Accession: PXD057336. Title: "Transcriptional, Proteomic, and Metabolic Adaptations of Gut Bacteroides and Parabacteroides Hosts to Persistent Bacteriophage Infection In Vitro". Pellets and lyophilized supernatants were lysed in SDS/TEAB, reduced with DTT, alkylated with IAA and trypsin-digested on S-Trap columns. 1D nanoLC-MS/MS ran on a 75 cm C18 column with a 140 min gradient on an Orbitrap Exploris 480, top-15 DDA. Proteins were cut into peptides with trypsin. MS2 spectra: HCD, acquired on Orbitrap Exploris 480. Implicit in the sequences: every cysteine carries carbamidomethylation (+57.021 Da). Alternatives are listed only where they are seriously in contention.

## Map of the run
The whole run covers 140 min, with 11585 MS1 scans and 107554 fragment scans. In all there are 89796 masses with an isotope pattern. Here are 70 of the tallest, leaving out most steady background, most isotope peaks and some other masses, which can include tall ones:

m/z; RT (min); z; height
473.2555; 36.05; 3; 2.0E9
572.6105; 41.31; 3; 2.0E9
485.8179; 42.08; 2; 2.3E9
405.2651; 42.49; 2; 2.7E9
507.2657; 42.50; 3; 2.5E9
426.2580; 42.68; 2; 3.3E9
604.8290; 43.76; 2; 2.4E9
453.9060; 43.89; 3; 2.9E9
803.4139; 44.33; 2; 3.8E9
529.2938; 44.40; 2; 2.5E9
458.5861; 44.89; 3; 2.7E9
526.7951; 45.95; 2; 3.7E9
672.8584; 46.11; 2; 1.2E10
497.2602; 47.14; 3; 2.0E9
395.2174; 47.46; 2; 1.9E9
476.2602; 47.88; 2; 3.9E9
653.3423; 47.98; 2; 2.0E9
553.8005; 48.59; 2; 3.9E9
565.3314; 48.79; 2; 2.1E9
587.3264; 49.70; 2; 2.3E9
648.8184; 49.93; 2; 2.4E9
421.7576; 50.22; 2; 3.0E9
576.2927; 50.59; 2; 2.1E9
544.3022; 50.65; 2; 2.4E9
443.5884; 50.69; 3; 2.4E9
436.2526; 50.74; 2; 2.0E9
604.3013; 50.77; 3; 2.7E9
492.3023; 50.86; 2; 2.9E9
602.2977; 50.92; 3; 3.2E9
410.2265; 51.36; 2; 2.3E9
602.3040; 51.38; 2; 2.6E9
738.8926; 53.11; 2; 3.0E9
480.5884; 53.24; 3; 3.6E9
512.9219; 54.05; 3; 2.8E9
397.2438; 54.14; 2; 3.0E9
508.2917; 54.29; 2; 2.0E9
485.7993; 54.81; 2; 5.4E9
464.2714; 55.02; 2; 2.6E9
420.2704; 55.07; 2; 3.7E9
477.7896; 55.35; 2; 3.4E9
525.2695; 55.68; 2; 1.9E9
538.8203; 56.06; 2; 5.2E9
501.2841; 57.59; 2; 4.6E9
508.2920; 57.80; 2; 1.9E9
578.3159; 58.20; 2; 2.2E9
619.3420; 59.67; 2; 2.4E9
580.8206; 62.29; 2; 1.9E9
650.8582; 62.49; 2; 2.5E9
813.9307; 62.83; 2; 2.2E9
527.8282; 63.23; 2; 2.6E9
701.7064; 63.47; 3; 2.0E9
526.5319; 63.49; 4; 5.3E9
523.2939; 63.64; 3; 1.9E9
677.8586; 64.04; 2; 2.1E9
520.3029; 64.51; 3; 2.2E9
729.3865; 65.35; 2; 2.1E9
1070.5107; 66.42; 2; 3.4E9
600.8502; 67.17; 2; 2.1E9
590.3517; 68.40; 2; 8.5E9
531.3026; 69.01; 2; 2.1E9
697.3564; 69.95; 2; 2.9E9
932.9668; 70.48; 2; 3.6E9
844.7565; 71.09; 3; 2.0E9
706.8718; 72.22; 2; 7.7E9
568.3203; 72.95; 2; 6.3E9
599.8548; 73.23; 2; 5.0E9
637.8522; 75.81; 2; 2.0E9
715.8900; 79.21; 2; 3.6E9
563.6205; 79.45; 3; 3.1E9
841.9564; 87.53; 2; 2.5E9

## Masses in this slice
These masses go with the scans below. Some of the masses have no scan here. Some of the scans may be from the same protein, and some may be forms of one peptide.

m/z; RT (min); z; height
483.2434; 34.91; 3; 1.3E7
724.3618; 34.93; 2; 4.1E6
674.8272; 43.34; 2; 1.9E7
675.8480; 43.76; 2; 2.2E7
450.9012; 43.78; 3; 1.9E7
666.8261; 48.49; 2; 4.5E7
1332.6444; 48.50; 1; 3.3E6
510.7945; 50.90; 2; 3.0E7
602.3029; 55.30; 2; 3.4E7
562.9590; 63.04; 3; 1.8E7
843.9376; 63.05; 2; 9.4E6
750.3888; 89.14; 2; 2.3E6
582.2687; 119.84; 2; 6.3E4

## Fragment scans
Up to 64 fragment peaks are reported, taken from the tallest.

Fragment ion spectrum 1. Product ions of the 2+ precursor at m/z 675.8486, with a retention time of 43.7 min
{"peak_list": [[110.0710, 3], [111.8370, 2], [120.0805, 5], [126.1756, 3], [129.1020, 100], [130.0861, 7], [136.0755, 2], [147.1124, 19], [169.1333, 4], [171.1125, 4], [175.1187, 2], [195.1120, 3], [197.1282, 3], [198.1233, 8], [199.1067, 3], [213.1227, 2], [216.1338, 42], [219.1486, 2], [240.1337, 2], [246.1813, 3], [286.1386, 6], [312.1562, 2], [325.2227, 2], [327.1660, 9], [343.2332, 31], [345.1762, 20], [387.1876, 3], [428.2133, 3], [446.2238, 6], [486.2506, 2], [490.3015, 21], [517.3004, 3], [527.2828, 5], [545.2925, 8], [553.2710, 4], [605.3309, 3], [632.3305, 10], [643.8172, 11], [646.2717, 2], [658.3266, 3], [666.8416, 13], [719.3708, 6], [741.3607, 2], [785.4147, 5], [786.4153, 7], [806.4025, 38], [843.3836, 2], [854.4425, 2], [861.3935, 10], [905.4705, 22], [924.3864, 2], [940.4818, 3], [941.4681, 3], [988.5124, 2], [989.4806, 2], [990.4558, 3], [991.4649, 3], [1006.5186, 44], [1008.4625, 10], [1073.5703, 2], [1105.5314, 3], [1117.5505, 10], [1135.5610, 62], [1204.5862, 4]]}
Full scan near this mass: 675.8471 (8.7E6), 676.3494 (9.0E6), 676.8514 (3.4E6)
Match: SKETVSNDFPVK [secure]
Source protein: DUF5018 domain-containing protein (BILFYP9_04338, A0A6N2X7M4, Bacteroides intestinalis)
Ion assignments: 147.1124 y(1) | 246.1813 y(2) | 343.2332 y(3) | 490.3015 y(4) | 605.3309 y(5) | 719.3708 y(6) | 806.4025 y(7) | 905.4705 y(8) | 1006.5186 y(9) | 1135.5610 y(10) | 216.1338 b(2) | 345.1762 b(3) | 446.2238 b(4) | 545.2925 b(5) | 861.3935 b(8) | 1008.4625 b(9) | 1204.5862 b(11) | 129.1020 y(1)-18 | 130.0861 y(1)-17 | 325.2227 y(3)-18 | 988.5124 y(9)-18 | 1117.5505 y(10)-18 | 198.1233 b(2)-18 | 199.1067 b(2)-17 | 327.1660 b(3)-18 | 428.2133 b(4)-18 | 527.2828 b(5)-18 | 843.3836 b(8)-18 | 990.4558 b(9)-18 | 517.3004 a(5) | 666.8416 prec-18^2 | 169.1333 int(PV-28) | 197.1282 int(PV) | 120.0805 imm. F | 991.4649 b(9)-18 M+1

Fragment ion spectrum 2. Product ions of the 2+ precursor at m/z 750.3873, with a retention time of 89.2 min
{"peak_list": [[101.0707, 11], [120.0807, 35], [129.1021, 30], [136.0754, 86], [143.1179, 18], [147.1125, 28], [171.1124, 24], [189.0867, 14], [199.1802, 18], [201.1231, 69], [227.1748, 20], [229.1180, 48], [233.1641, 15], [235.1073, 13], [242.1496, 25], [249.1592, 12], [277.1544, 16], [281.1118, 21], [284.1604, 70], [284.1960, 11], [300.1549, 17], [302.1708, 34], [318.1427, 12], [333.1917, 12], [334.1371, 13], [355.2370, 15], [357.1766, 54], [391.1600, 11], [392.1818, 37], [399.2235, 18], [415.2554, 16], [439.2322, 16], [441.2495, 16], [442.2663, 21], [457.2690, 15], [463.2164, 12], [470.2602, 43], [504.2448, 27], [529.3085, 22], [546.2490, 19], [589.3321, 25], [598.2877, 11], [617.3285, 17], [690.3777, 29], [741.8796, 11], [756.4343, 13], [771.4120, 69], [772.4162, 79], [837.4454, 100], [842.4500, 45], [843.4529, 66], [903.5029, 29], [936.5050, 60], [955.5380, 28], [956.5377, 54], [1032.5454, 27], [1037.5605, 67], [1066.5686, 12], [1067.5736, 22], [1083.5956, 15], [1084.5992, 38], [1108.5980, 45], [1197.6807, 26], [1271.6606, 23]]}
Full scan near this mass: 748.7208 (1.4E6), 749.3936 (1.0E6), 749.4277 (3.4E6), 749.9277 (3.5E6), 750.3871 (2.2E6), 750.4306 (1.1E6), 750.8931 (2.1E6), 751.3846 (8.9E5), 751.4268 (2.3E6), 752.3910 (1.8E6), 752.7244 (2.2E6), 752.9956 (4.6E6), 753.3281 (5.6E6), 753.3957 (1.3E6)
Match: DIYATVFTNASGIK [secure]
Source protein: DUF5018 domain-containing protein (BILFYP9_04338, A0A6N2X7M4, Bacteroides intestinalis)
Ion assignments: 147.1125 y(1) | 589.3321 y(6) | 690.3777 y(7) | 837.4454 y(8) | 936.5050 y(9) | 1037.5605 y(10) | 1108.5980 y(11) | 1271.6606 y(12) | 229.1180 b(2) | 392.1818 b(3) | 463.2164 b(4) | 129.1021 y(1)-18 | 201.1231 a(2) | 741.8796 prec-17^2 | 120.0807 imm. F | 136.0754 imm. Y
Looks chimeric with: STILQLAPQNVWK [z=2] - 189.0867 b(2) | 302.1708 b(3) | 333.1917 y(2) | 415.2554 b(4) | 771.4120 y(6) | 842.4500 y(7) | 955.5380 y(8) | 1083.5956 y(9)

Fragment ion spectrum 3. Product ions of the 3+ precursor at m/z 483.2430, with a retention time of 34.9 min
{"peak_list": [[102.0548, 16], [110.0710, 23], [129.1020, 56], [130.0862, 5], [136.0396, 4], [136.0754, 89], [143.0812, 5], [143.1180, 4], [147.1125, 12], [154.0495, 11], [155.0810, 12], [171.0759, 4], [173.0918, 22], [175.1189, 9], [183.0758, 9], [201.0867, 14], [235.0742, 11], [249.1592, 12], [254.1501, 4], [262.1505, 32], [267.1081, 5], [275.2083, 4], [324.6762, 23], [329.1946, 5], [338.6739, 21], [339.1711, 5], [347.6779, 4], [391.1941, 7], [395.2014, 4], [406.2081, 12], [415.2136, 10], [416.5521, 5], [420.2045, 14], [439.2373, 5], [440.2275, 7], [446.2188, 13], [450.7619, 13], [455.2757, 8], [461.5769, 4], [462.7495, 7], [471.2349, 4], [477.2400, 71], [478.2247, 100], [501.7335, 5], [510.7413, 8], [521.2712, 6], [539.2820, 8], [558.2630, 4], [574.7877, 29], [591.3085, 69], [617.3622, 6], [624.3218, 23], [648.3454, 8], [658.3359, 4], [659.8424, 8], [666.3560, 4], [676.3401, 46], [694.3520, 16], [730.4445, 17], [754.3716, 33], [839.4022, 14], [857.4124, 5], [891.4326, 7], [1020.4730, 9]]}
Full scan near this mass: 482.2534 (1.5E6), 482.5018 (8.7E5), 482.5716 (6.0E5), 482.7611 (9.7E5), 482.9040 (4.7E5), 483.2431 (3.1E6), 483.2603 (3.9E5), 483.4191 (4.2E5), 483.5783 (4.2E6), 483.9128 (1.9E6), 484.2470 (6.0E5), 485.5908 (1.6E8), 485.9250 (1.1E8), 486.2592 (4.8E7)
Match: EAVKEHYISESR [secure]
Source protein: Small ribosomal subunit biogenesis GTPase RsgA (rsgA_2, A0A6N2VKH3, Bacteroides intestinalis)
Ion assignments: 175.1189 y(1) | 262.1505 y(2) | 391.1941 y(3) | 478.2247 y(4) | 591.3085 y(5) | 754.3716 y(6) | 891.4326 y(7) | 446.2188 y(7)^2 | 1020.4730 y(8) | 510.7413 y(8)^2 | 574.7877 y(9)^2 | 624.3218 y(10)^2 | 416.5521 y(10)^3 | 659.8424 y(11)^2 | 440.2275 y(11)^3 | 201.0867 b(2) | 694.3520 b(6) | 347.6779 b(6)^2 | 857.4124 b(7) | 501.7335 y(8)-18^2 | 183.0758 b(2)-18 | 539.2820 b(5)-18 | 676.3401 b(6)-18 | 338.6739 b(6)-18^2 | 839.4022 b(7)-18 | 420.2045 b(7)-18^2 | 102.0548 a(1) | 173.0918 a(2) | 666.3560 a(6) | 477.2400 prec-18^3 | 267.1081 int(EH) | 395.2014 int(KEH) | 558.2630 int(KEHY) | 110.0710 imm. H | 136.0754 imm. Y

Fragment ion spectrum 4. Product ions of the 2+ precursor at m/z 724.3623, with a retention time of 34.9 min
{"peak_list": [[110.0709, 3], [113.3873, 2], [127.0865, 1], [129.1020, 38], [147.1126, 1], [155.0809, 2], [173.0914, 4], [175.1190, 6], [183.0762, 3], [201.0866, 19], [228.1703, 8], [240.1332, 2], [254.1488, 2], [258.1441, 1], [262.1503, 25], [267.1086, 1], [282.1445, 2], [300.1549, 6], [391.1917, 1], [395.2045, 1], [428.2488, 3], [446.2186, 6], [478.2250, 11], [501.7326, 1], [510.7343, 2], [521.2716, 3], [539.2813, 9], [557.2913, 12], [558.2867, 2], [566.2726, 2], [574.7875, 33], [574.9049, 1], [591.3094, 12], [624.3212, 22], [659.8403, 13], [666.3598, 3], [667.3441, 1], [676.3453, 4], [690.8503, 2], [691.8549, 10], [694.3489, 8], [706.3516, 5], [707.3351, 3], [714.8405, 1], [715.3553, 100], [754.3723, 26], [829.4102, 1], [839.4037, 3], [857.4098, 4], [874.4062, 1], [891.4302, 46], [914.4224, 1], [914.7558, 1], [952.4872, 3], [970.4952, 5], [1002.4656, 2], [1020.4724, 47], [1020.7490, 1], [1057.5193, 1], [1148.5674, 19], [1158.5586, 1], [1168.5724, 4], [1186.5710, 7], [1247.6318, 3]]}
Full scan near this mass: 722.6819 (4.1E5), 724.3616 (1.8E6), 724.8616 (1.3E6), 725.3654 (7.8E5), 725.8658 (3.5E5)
Same neutral mass as scan 3, in a different charge state and at about the same time. Shared peaks include that scan's y(6), y(7), y(7)^2, y(8), y(8)^2, y(9)^2, y(10)^2 and y(11)^2.
Match: EAVKEHYISESR [secure]
Source protein: Small ribosomal subunit biogenesis GTPase RsgA (rsgA_2, A0A6N2VKH3, Bacteroides intestinalis)
Ion assignments: 175.1190 y(1) | 262.1503 y(2) | 391.1917 y(3) | 478.2250 y(4) | 591.3094 y(5) | 754.3723 y(6) | 891.4302 y(7) | 446.2186 y(7)^2 | 1020.4724 y(8) | 510.7343 y(8)^2 | 1148.5674 y(9) | 574.7875 y(9)^2 | 1247.6318 y(10) | 624.3212 y(10)^2 | 659.8403 y(11)^2 | 201.0866 b(2) | 300.1549 b(3) | 428.2488 b(4) | 557.2913 b(5) | 694.3489 b(6) | 857.4098 b(7) | 970.4952 b(8) | 1057.5193 b(9) | 1186.5710 b(10) | 874.4062 y(7)-17 | 1002.4656 y(8)-18 | 501.7326 y(8)-18^2 | 566.2726 y(9)-17^2 | 183.0762 b(2)-18 | 282.1445 b(3)-18 | 539.2813 b(5)-18 | 676.3453 b(6)-18 | 839.4037 b(7)-18 | 952.4872 b(8)-18 | 173.0914 a(2) | 666.3598 a(6) | 715.3553 prec-18^2 | 228.1703 int(VK) | 240.1332 int(KE-18) | 258.1441 int(KE) | 267.1086 int(EH) | 395.2045 int(KEH) | 110.0709 imm. H

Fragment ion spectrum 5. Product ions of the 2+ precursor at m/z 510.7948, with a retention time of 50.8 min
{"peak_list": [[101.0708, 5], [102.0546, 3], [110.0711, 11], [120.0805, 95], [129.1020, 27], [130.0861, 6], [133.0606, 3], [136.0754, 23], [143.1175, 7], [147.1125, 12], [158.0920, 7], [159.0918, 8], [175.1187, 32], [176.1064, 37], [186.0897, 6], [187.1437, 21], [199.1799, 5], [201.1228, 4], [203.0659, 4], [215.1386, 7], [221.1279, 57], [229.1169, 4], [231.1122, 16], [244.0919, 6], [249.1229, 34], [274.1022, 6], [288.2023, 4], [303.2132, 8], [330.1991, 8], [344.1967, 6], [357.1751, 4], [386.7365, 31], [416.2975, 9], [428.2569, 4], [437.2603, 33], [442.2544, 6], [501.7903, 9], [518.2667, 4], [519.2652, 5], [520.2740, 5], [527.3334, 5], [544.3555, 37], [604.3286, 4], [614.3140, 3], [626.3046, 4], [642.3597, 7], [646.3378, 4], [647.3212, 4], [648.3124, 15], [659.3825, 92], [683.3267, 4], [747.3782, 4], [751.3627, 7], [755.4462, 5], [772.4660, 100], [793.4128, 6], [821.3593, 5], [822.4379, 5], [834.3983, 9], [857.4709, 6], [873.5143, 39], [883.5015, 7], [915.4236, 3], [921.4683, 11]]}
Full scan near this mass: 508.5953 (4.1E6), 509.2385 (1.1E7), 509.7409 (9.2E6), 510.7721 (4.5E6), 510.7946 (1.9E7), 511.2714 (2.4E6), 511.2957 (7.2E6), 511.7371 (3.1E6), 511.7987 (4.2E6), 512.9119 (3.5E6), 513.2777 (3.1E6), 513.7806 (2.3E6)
Match: FTIDQLKR [secure]
Source protein: DUF5018 domain-containing protein (BILFYP9_04338, A0A6N2X7M4, Bacteroides intestinalis)
Ion assignments: 175.1187 y(1) | 303.2132 y(2) | 416.2975 y(3) | 544.3555 y(4) | 659.3825 y(5) | 772.4660 y(6) | 386.7365 y(6)^2 | 873.5143 y(7) | 437.2603 y(7)^2 | 249.1229 b(2) | 158.0920 y(1)-17 | 527.3334 y(4)-17 | 642.3597 y(5)-17 | 755.4462 y(6)-17 | 428.2569 y(7)-18^2 | 231.1122 b(2)-18 | 344.1967 b(3)-18 | 221.1279 a(2) | 501.7903 prec-18^2 | 187.1437 int(TI-28) | 201.1228 int(ID-28) | 215.1386 int(TI) | 229.1169 int(ID) | 244.0919 int(DQ) | 357.1751 int(IDQ) | 101.0708 imm. Q | 120.0805 imm. F

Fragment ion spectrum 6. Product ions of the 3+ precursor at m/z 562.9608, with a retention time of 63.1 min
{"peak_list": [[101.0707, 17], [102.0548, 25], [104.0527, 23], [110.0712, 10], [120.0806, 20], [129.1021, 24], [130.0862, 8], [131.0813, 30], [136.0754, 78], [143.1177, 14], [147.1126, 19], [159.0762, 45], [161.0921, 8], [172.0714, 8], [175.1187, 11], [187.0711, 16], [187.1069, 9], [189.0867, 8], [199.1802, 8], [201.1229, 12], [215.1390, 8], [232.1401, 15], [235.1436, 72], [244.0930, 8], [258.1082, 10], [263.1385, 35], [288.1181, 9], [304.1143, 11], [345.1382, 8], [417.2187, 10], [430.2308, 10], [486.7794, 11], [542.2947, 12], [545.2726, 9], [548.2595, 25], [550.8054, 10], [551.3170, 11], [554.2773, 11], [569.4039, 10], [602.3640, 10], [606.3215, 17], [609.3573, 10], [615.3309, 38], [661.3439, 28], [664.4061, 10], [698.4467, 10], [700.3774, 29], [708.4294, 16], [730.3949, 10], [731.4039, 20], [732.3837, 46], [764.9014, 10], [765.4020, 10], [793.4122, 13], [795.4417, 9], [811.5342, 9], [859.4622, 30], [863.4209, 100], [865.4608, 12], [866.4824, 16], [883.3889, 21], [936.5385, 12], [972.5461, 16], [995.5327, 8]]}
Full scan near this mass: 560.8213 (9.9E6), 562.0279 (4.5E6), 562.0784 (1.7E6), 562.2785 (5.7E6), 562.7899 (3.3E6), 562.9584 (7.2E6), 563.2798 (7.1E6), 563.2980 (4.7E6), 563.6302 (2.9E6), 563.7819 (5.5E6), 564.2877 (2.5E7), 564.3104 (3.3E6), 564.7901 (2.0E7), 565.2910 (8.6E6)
Match: TGEGIEQIQEELKGR [secure]
Source protein: Small ribosomal subunit biogenesis GTPase RsgA (rsgA_2, A0A6N2VKH3, Bacteroides intestinalis)
Ion assignments: 175.1187 y(1) | 232.1401 y(2) | 602.3640 y(5) | 731.4039 y(6) | 859.4622 y(7) | 430.2308 y(7)^2 | 972.5461 y(8) | 486.7794 y(8)^2 | 550.8054 y(9)^2 | 615.3309 y(10)^2 | 700.3774 y(12)^2 | 764.9014 y(13)^2 | 793.4122 y(14)^2 | 159.0762 b(2) | 288.1181 b(3) | 345.1382 b(4) | 542.2947 y(9)-17^2 | 606.3215 y(10)-18^2 | 131.0813 a(2) | 244.0930 int(GEG) | 101.0707 imm. Q | 102.0548 imm. E | 765.4020 y(13)^2 M+1
Looks chimeric with: NGSAMLFVSAK [z=2] - 147.1126 y(1) | 172.0714 b(2) | 551.3170 y(5) | 664.4061 y(6) | 795.4417 y(7) | 866.4824 y(8)

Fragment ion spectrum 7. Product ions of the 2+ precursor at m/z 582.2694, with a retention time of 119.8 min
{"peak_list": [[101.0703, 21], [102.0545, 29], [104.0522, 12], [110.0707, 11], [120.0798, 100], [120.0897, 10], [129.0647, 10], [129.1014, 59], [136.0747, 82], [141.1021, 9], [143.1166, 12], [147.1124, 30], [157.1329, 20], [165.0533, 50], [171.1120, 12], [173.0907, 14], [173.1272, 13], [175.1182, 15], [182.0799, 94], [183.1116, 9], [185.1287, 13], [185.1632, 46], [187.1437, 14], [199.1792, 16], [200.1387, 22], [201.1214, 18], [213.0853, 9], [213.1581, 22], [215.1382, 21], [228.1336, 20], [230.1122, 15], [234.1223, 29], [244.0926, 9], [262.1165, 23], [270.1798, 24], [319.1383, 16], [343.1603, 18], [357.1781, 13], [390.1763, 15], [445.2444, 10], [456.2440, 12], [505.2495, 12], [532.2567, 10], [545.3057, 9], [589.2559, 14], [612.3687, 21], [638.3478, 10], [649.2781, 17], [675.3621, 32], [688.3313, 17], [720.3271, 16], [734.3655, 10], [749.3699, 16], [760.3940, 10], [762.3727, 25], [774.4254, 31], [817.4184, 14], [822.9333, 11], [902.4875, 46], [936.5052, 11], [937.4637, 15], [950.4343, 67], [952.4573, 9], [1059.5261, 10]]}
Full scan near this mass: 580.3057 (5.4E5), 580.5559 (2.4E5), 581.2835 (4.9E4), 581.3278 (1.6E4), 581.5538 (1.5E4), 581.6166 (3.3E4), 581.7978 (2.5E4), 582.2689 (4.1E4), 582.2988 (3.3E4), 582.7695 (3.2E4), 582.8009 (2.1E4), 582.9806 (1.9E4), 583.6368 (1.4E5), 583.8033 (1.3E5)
Match: not identified

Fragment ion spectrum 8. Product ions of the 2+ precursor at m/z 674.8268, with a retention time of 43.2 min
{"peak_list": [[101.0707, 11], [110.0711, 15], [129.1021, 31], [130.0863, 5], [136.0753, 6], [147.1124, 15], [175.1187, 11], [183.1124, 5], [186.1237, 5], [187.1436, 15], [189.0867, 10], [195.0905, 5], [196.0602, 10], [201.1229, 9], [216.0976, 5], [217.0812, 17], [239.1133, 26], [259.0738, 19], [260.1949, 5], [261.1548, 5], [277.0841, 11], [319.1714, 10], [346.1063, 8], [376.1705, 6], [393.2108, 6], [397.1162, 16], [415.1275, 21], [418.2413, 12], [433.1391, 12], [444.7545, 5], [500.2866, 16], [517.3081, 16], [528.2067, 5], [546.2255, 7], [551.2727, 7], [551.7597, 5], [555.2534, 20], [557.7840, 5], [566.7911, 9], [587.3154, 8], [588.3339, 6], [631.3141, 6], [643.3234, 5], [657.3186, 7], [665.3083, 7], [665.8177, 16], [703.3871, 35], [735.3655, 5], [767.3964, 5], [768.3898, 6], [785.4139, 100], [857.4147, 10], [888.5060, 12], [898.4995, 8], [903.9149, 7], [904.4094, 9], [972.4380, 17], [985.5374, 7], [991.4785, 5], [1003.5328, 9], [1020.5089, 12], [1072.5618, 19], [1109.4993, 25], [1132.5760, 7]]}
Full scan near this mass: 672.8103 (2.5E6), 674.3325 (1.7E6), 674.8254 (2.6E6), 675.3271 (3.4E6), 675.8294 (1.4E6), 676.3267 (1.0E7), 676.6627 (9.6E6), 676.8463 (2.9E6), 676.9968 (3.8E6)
Match: EM(ox)SSLPTSPAANK [secure]
Source protein: DUF5018 domain-containing protein (BILFYP9_04338, A0A6N2X7M4, Bacteroides intestinalis)
Ion assignments: 147.1124 y(1) | 261.1548 y(2) | 500.2866 y(5) | 587.3154 y(6) | 785.4139 y(8) | 393.2108 y(8)^2 | 898.4995 y(9) | 985.5374 y(10) | 1072.5618 y(11) | 277.0841 b(2) | 129.1021 y(1)-18 | 130.0863 y(1)-17 | 767.3964 y(8)-18 | 768.3898 y(8)-17 | 259.0738 b(2)-18 | 346.1063 b(3)-18 | 433.1391 b(4)-18 | 546.2255 b(5)-18 | 665.8177 prec-18^2

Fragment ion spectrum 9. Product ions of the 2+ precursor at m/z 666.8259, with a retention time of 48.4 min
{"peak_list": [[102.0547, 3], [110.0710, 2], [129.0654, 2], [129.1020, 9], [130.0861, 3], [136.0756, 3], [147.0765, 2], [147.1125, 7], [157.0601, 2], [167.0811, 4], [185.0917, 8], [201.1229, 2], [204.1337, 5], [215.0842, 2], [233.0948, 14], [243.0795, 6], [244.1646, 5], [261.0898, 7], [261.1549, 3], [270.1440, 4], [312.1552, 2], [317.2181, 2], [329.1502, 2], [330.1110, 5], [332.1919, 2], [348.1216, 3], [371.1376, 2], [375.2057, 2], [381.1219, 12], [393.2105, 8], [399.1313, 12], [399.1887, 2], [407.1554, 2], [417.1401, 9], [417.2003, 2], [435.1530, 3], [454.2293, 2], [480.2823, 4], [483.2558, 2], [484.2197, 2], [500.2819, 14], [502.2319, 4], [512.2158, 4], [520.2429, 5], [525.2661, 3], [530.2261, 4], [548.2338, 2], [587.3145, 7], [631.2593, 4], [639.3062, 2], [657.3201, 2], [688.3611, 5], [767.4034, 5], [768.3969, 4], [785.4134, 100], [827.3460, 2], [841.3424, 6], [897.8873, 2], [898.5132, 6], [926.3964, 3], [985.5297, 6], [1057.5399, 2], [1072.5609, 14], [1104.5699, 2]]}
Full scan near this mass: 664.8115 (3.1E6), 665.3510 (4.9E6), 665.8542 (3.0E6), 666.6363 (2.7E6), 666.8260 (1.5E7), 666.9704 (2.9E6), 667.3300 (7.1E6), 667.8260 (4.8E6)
Compared with scan 8, the neutral mass is about 16.00 Da lighter. Shared peaks include that scan's y(1), y(2), y(5), y(6), y(8), y(8)^2, y(10) and y(11). Moved by the same mass: scan 8's b(2) to 261.0898.
Match: EMSSLPTSPAANK [secure]
Source protein: DUF5018 domain-containing protein (BILFYP9_04338, A0A6N2X7M4, Bacteroides intestinalis)
Ion assignments: 147.1125 y(1) | 261.1549 y(2) | 332.1919 y(3) | 500.2819 y(5) | 587.3145 y(6) | 688.3611 y(7) | 785.4134 y(8) | 393.2105 y(8)^2 | 985.5297 y(10) | 1072.5609 y(11) | 261.0898 b(2) | 348.1216 b(3) | 435.1530 b(4) | 548.2338 b(5) | 129.1020 y(1)-18 | 130.0861 y(1)-17 | 483.2558 y(5)-17 | 767.4034 y(8)-18 | 243.0795 b(2)-18 | 330.1110 b(3)-18 | 417.1401 b(4)-18 | 530.2261 b(5)-18 | 102.0547 a(1) | 233.0948 a(2) | 407.1554 a(4) | 520.2429 a(5) | 167.0811 int(SP-18) | 185.0917 int(SP) | 201.1229 int(SL) | 454.2293 int(PTSPA) | 525.2661 int(PTSPAA)

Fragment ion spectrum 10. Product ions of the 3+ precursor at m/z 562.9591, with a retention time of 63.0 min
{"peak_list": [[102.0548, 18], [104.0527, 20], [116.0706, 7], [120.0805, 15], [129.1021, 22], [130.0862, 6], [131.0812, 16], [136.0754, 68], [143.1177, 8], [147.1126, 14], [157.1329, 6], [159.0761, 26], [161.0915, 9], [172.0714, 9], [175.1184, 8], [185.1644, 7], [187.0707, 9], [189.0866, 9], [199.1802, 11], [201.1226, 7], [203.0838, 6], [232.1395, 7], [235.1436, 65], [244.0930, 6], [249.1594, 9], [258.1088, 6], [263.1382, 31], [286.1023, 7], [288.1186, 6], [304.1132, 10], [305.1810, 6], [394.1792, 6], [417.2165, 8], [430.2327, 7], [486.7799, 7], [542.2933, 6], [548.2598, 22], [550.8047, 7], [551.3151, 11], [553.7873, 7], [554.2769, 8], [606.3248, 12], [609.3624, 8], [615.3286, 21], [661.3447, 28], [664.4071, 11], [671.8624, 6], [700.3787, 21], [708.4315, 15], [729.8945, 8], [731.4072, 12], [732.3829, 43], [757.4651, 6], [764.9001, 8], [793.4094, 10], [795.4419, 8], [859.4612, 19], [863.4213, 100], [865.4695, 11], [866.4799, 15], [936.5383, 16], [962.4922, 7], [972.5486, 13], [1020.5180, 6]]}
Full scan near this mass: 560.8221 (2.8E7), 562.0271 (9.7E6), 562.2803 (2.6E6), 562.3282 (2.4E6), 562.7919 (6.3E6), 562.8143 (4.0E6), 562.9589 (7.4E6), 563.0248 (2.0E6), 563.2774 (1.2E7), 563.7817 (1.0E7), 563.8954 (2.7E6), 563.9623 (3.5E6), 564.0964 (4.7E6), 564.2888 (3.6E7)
The same precursor as scan 6 and at about the same time. Shared peaks include scan 6's y(7)^2, y(8), y(8)^2, y(9)^2, y(10)^2, y(12)^2, y(13)^2 and y(14)^2.
Match: TGEGIEQIQEELKGR [secure]
Source protein: Small ribosomal subunit biogenesis GTPase RsgA (rsgA_2, A0A6N2VKH3, Bacteroides intestinalis)
Ion assignments: 175.1184 y(1) | 232.1395 y(2) | 731.4072 y(6) | 859.4612 y(7) | 430.2327 y(7)^2 | 972.5486 y(8) | 486.7799 y(8)^2 | 550.8047 y(9)^2 | 615.3286 y(10)^2 | 671.8624 y(11)^2 | 700.3787 y(12)^2 | 764.9001 y(13)^2 | 793.4094 y(14)^2 | 159.0761 b(2) | 288.1186 b(3) | 542.2933 y(9)-17^2 | 606.3248 y(10)-18^2 | 131.0812 a(2) | 244.0930 int(GEG) | 102.0548 imm. E
Looks chimeric with: NGSAMLFVSAK [z=2] - 147.1126 y(1) | 172.0714 b(2) | 305.1810 y(3) | 551.3151 y(5) | 795.4419 y(7) | 866.4799 y(8)

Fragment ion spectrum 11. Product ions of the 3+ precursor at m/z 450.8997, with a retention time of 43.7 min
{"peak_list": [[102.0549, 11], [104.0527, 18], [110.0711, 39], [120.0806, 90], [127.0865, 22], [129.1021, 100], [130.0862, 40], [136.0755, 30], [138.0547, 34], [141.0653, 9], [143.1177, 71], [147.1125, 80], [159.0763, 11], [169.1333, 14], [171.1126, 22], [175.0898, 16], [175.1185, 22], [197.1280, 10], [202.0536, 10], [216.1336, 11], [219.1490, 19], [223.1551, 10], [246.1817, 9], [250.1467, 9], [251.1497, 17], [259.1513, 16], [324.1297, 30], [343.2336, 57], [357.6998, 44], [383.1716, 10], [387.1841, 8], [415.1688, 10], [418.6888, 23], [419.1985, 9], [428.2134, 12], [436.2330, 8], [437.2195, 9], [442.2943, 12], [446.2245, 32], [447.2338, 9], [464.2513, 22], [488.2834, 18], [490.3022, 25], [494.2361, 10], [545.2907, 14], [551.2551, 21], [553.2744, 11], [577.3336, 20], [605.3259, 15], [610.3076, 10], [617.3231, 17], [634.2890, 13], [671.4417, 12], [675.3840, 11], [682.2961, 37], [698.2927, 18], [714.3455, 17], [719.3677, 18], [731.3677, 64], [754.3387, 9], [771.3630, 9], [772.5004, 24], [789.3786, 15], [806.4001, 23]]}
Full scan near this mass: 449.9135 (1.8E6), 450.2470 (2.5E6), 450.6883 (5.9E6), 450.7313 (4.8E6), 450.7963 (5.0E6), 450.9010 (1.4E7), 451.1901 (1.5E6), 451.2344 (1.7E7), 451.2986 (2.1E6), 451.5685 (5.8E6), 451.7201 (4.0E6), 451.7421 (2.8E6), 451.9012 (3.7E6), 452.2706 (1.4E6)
The same neutral mass as scan 1, at another charge and at about the same time. The peaks in common include that scan's b(5), y(1), y(2), y(3), y(4), y(5), y(6) and y(7).
Match: SKETVSNDFPVK [secure]
Source protein: DUF5018 domain-containing protein (BILFYP9_04338, A0A6N2X7M4, Bacteroides intestinalis)
Ion assignments: 147.1125 y(1) | 246.1817 y(2) | 343.2336 y(3) | 490.3022 y(4) | 605.3259 y(5) | 719.3677 y(6) | 806.4001 y(7) | 216.1336 b(2) | 446.2245 b(4) | 545.2907 b(5) | 129.1021 y(1)-18 | 130.0862 y(1)-17 | 789.3786 y(7)-17 | 428.2134 b(4)-18 | 102.0549 imm. E | 120.0806 imm. F

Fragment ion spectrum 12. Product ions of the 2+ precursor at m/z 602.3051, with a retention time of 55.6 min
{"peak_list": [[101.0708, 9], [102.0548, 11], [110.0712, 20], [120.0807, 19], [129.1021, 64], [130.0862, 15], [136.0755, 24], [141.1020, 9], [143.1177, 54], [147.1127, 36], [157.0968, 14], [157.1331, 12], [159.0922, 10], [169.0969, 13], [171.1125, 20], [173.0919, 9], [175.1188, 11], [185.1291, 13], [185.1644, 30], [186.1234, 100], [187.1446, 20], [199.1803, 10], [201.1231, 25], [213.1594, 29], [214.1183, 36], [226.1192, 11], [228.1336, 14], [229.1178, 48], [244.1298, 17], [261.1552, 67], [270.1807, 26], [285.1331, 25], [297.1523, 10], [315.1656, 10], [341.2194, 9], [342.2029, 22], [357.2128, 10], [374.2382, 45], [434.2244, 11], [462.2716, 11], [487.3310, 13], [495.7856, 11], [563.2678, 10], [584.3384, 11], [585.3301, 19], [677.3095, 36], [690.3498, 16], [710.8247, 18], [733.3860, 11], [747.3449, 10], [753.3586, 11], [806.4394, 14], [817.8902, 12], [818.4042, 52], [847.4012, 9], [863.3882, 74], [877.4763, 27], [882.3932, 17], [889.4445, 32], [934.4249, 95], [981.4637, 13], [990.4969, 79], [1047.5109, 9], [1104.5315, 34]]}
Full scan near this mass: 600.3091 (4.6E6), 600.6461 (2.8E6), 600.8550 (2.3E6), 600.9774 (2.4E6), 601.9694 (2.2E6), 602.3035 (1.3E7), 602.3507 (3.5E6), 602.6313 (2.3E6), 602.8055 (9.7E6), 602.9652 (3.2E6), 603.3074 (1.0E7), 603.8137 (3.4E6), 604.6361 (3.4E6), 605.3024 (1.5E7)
Match: VGIAWNESAEK [secure]
Source protein: DUF5018 domain-containing protein (BILFYP9_04338, A0A6N2X7M4, Bacteroides intestinalis)
Ion assignments: 147.1127 y(1) | 434.2244 y(4) | 563.2678 y(5) | 677.3095 y(6) | 863.3882 y(7) | 934.4249 y(8) | 1047.5109 y(9) | 1104.5315 y(10) | 157.0968 b(2) | 270.1807 b(3) | 341.2194 b(4) | 130.0862 y(1)-17 | 753.3586 b(7)-17 | 129.1021 a(2) | 102.0548 imm. E | 159.0922 imm. W

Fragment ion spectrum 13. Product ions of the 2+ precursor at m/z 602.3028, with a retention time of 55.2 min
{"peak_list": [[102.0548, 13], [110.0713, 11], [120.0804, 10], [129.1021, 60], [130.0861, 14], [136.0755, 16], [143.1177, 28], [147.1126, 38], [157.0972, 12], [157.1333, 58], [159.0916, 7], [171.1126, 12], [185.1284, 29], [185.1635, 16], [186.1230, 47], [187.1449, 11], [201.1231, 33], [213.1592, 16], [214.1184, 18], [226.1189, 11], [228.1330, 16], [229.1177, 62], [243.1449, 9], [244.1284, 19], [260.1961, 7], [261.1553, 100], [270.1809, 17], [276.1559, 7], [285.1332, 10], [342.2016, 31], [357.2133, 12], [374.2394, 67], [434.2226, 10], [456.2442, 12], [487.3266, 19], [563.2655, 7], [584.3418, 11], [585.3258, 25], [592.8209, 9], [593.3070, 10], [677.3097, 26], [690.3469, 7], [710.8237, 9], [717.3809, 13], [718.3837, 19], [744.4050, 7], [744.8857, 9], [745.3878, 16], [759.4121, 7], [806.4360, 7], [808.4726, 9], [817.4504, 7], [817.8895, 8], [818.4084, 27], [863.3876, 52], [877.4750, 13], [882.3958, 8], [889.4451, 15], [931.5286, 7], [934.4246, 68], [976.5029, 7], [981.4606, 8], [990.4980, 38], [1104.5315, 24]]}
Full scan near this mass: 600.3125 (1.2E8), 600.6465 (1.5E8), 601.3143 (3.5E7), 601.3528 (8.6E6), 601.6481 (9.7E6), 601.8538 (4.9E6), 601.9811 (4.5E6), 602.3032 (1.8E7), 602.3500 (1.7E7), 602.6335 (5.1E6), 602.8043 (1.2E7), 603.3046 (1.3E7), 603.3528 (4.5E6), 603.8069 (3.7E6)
The same precursor as scan 12 and at about the same time. Shared peaks include that scan's b(3), y(1), y(4), y(5), y(6), y(7), y(8) and y(10).
Match: VGIAWNESAEK [secure]
Source protein: DUF5018 domain-containing protein (BILFYP9_04338, A0A6N2X7M4, Bacteroides intestinalis)
Ion assignments: 147.1126 y(1) | 276.1559 y(2) | 434.2226 y(4) | 563.2655 y(5) | 677.3097 y(6) | 863.3876 y(7) | 934.4246 y(8) | 1104.5315 y(10) | 157.0972 b(2) | 270.1809 b(3) | 130.0861 y(1)-17 | 129.1021 a(2) | 102.0548 imm. E | 159.0916 imm. W
Looks chimeric with: NVTAGASPMDIK [z=2] - 214.1184 b(2) | 260.1961 y(2) | 690.3469 y(6) | 818.4084 y(8) | 889.4451 y(9) | 990.4980 y(10)

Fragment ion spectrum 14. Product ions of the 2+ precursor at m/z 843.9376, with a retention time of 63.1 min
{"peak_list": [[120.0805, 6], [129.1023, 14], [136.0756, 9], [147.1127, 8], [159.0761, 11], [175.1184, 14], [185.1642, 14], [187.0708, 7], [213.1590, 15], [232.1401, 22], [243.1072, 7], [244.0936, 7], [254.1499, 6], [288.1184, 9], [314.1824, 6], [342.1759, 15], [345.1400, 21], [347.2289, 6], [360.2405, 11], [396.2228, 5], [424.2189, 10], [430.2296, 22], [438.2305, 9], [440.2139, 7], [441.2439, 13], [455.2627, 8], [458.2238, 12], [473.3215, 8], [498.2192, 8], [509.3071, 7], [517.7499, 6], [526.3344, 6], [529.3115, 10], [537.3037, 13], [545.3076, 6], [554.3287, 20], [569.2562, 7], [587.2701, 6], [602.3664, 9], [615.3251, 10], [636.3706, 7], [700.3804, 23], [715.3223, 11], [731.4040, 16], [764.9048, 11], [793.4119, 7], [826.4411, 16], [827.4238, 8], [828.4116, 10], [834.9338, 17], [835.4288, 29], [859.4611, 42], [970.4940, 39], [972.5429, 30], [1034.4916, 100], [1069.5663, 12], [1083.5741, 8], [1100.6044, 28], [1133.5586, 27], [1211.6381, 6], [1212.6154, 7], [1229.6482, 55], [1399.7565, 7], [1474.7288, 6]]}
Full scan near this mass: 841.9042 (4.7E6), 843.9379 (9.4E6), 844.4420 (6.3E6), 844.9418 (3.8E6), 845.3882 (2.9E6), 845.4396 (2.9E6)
The same neutral mass as scan 6, in a different charge state and at about the same time. Shared peaks include scan 6's y(6), y(7), y(7)^2, y(8), y(10)^2, y(12)^2, y(13)^2 and y(14)^2.
Match: TGEGIEQIQEELKGR [secure]
Source protein: Small ribosomal subunit biogenesis GTPase RsgA (rsgA_2, A0A6N2VKH3, Bacteroides intestinalis)
Ion assignments: 175.1184 y(1) | 232.1401 y(2) | 473.3215 y(4) | 602.3664 y(5) | 731.4040 y(6) | 859.4611 y(7) | 430.2296 y(7)^2 | 972.5429 y(8) | 1100.6044 y(9) | 1229.6482 y(10) | 615.3251 y(10)^2 | 1399.7565 y(12) | 700.3804 y(12)^2 | 764.9048 y(13)^2 | 793.4119 y(14)^2 | 159.0761 b(2) | 288.1184 b(3) | 345.1400 b(4) | 458.2238 b(5) | 587.2701 b(6) | 715.3223 b(7) | 828.4116 b(8) | 1083.5741 y(9)-17 | 1211.6381 y(10)-18 | 1212.6154 y(10)-17 | 440.2139 b(5)-18 | 569.2562 b(6)-18 | 834.9338 prec-18^2 | 835.4288 prec-17^2 | 187.0708 int(GE) | 244.0936 int(GEG)
Looks chimeric with: IVAGNVVPLM(ox)TSEGQR [z=2] - 213.1590 b(2) | 455.2627 b(5) | 554.3287 b(6) | 1034.4916 y(9) | 1133.5586 y(10) | 1474.7288 y(14)

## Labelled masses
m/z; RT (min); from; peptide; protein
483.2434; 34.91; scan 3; EAVKEHYISESR; Small ribosomal subunit biogenesis GTPase RsgA (A0A6N2VKH3)
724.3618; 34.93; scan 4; EAVKEHYISESR; Small ribosomal subunit biogenesis GTPase RsgA (A0A6N2VKH3)
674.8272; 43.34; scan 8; EM(ox)SSLPTSPAANK; DUF5018 domain-containing protein (A0A6N2X7M4)
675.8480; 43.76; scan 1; SKETVSNDFPVK; DUF5018 domain-containing protein (A0A6N2X7M4)
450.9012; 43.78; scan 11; SKETVSNDFPVK; DUF5018 domain-containing protein (A0A6N2X7M4)
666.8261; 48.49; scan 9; EMSSLPTSPAANK; DUF5018 domain-containing protein (A0A6N2X7M4)
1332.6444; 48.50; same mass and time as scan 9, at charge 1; EMSSLPTSPAANK; DUF5018 domain-containing protein (A0A6N2X7M4)
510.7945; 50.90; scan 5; FTIDQLKR; DUF5018 domain-containing protein (A0A6N2X7M4)
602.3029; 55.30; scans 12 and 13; VGIAWNESAEK; DUF5018 domain-containing protein (A0A6N2X7M4)
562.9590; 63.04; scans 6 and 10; TGEGIEQIQEELKGR; Small ribosomal subunit biogenesis GTPase RsgA (A0A6N2VKH3)
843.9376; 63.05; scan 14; TGEGIEQIQEELKGR; Small ribosomal subunit biogenesis GTPase RsgA (A0A6N2VKH3)
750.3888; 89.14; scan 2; DIYATVFTNASGIK; DUF5018 domain-containing protein (A0A6N2X7M4)
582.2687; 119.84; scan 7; not assigned; -

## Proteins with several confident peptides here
- Scans 1, 2, 5, 8, 9, 11, 12 and 13: 5 peptides of DUF5018 domain-containing protein (BILFYP9_04338, A0A6N2X7M4, Bacteroides intestinalis). These scans cover residues 53-60, 145-157, 299-324 and 391-401 of its 466 residues.
- Scans 3, 4, 6, 10 and 14: 2 peptides of Small ribosomal subunit biogenesis GTPase RsgA (rsgA_2, A0A6N2VKH3, Bacteroides intestinalis). These scans cover residues 164-178 and 283-294 of its 314 residues.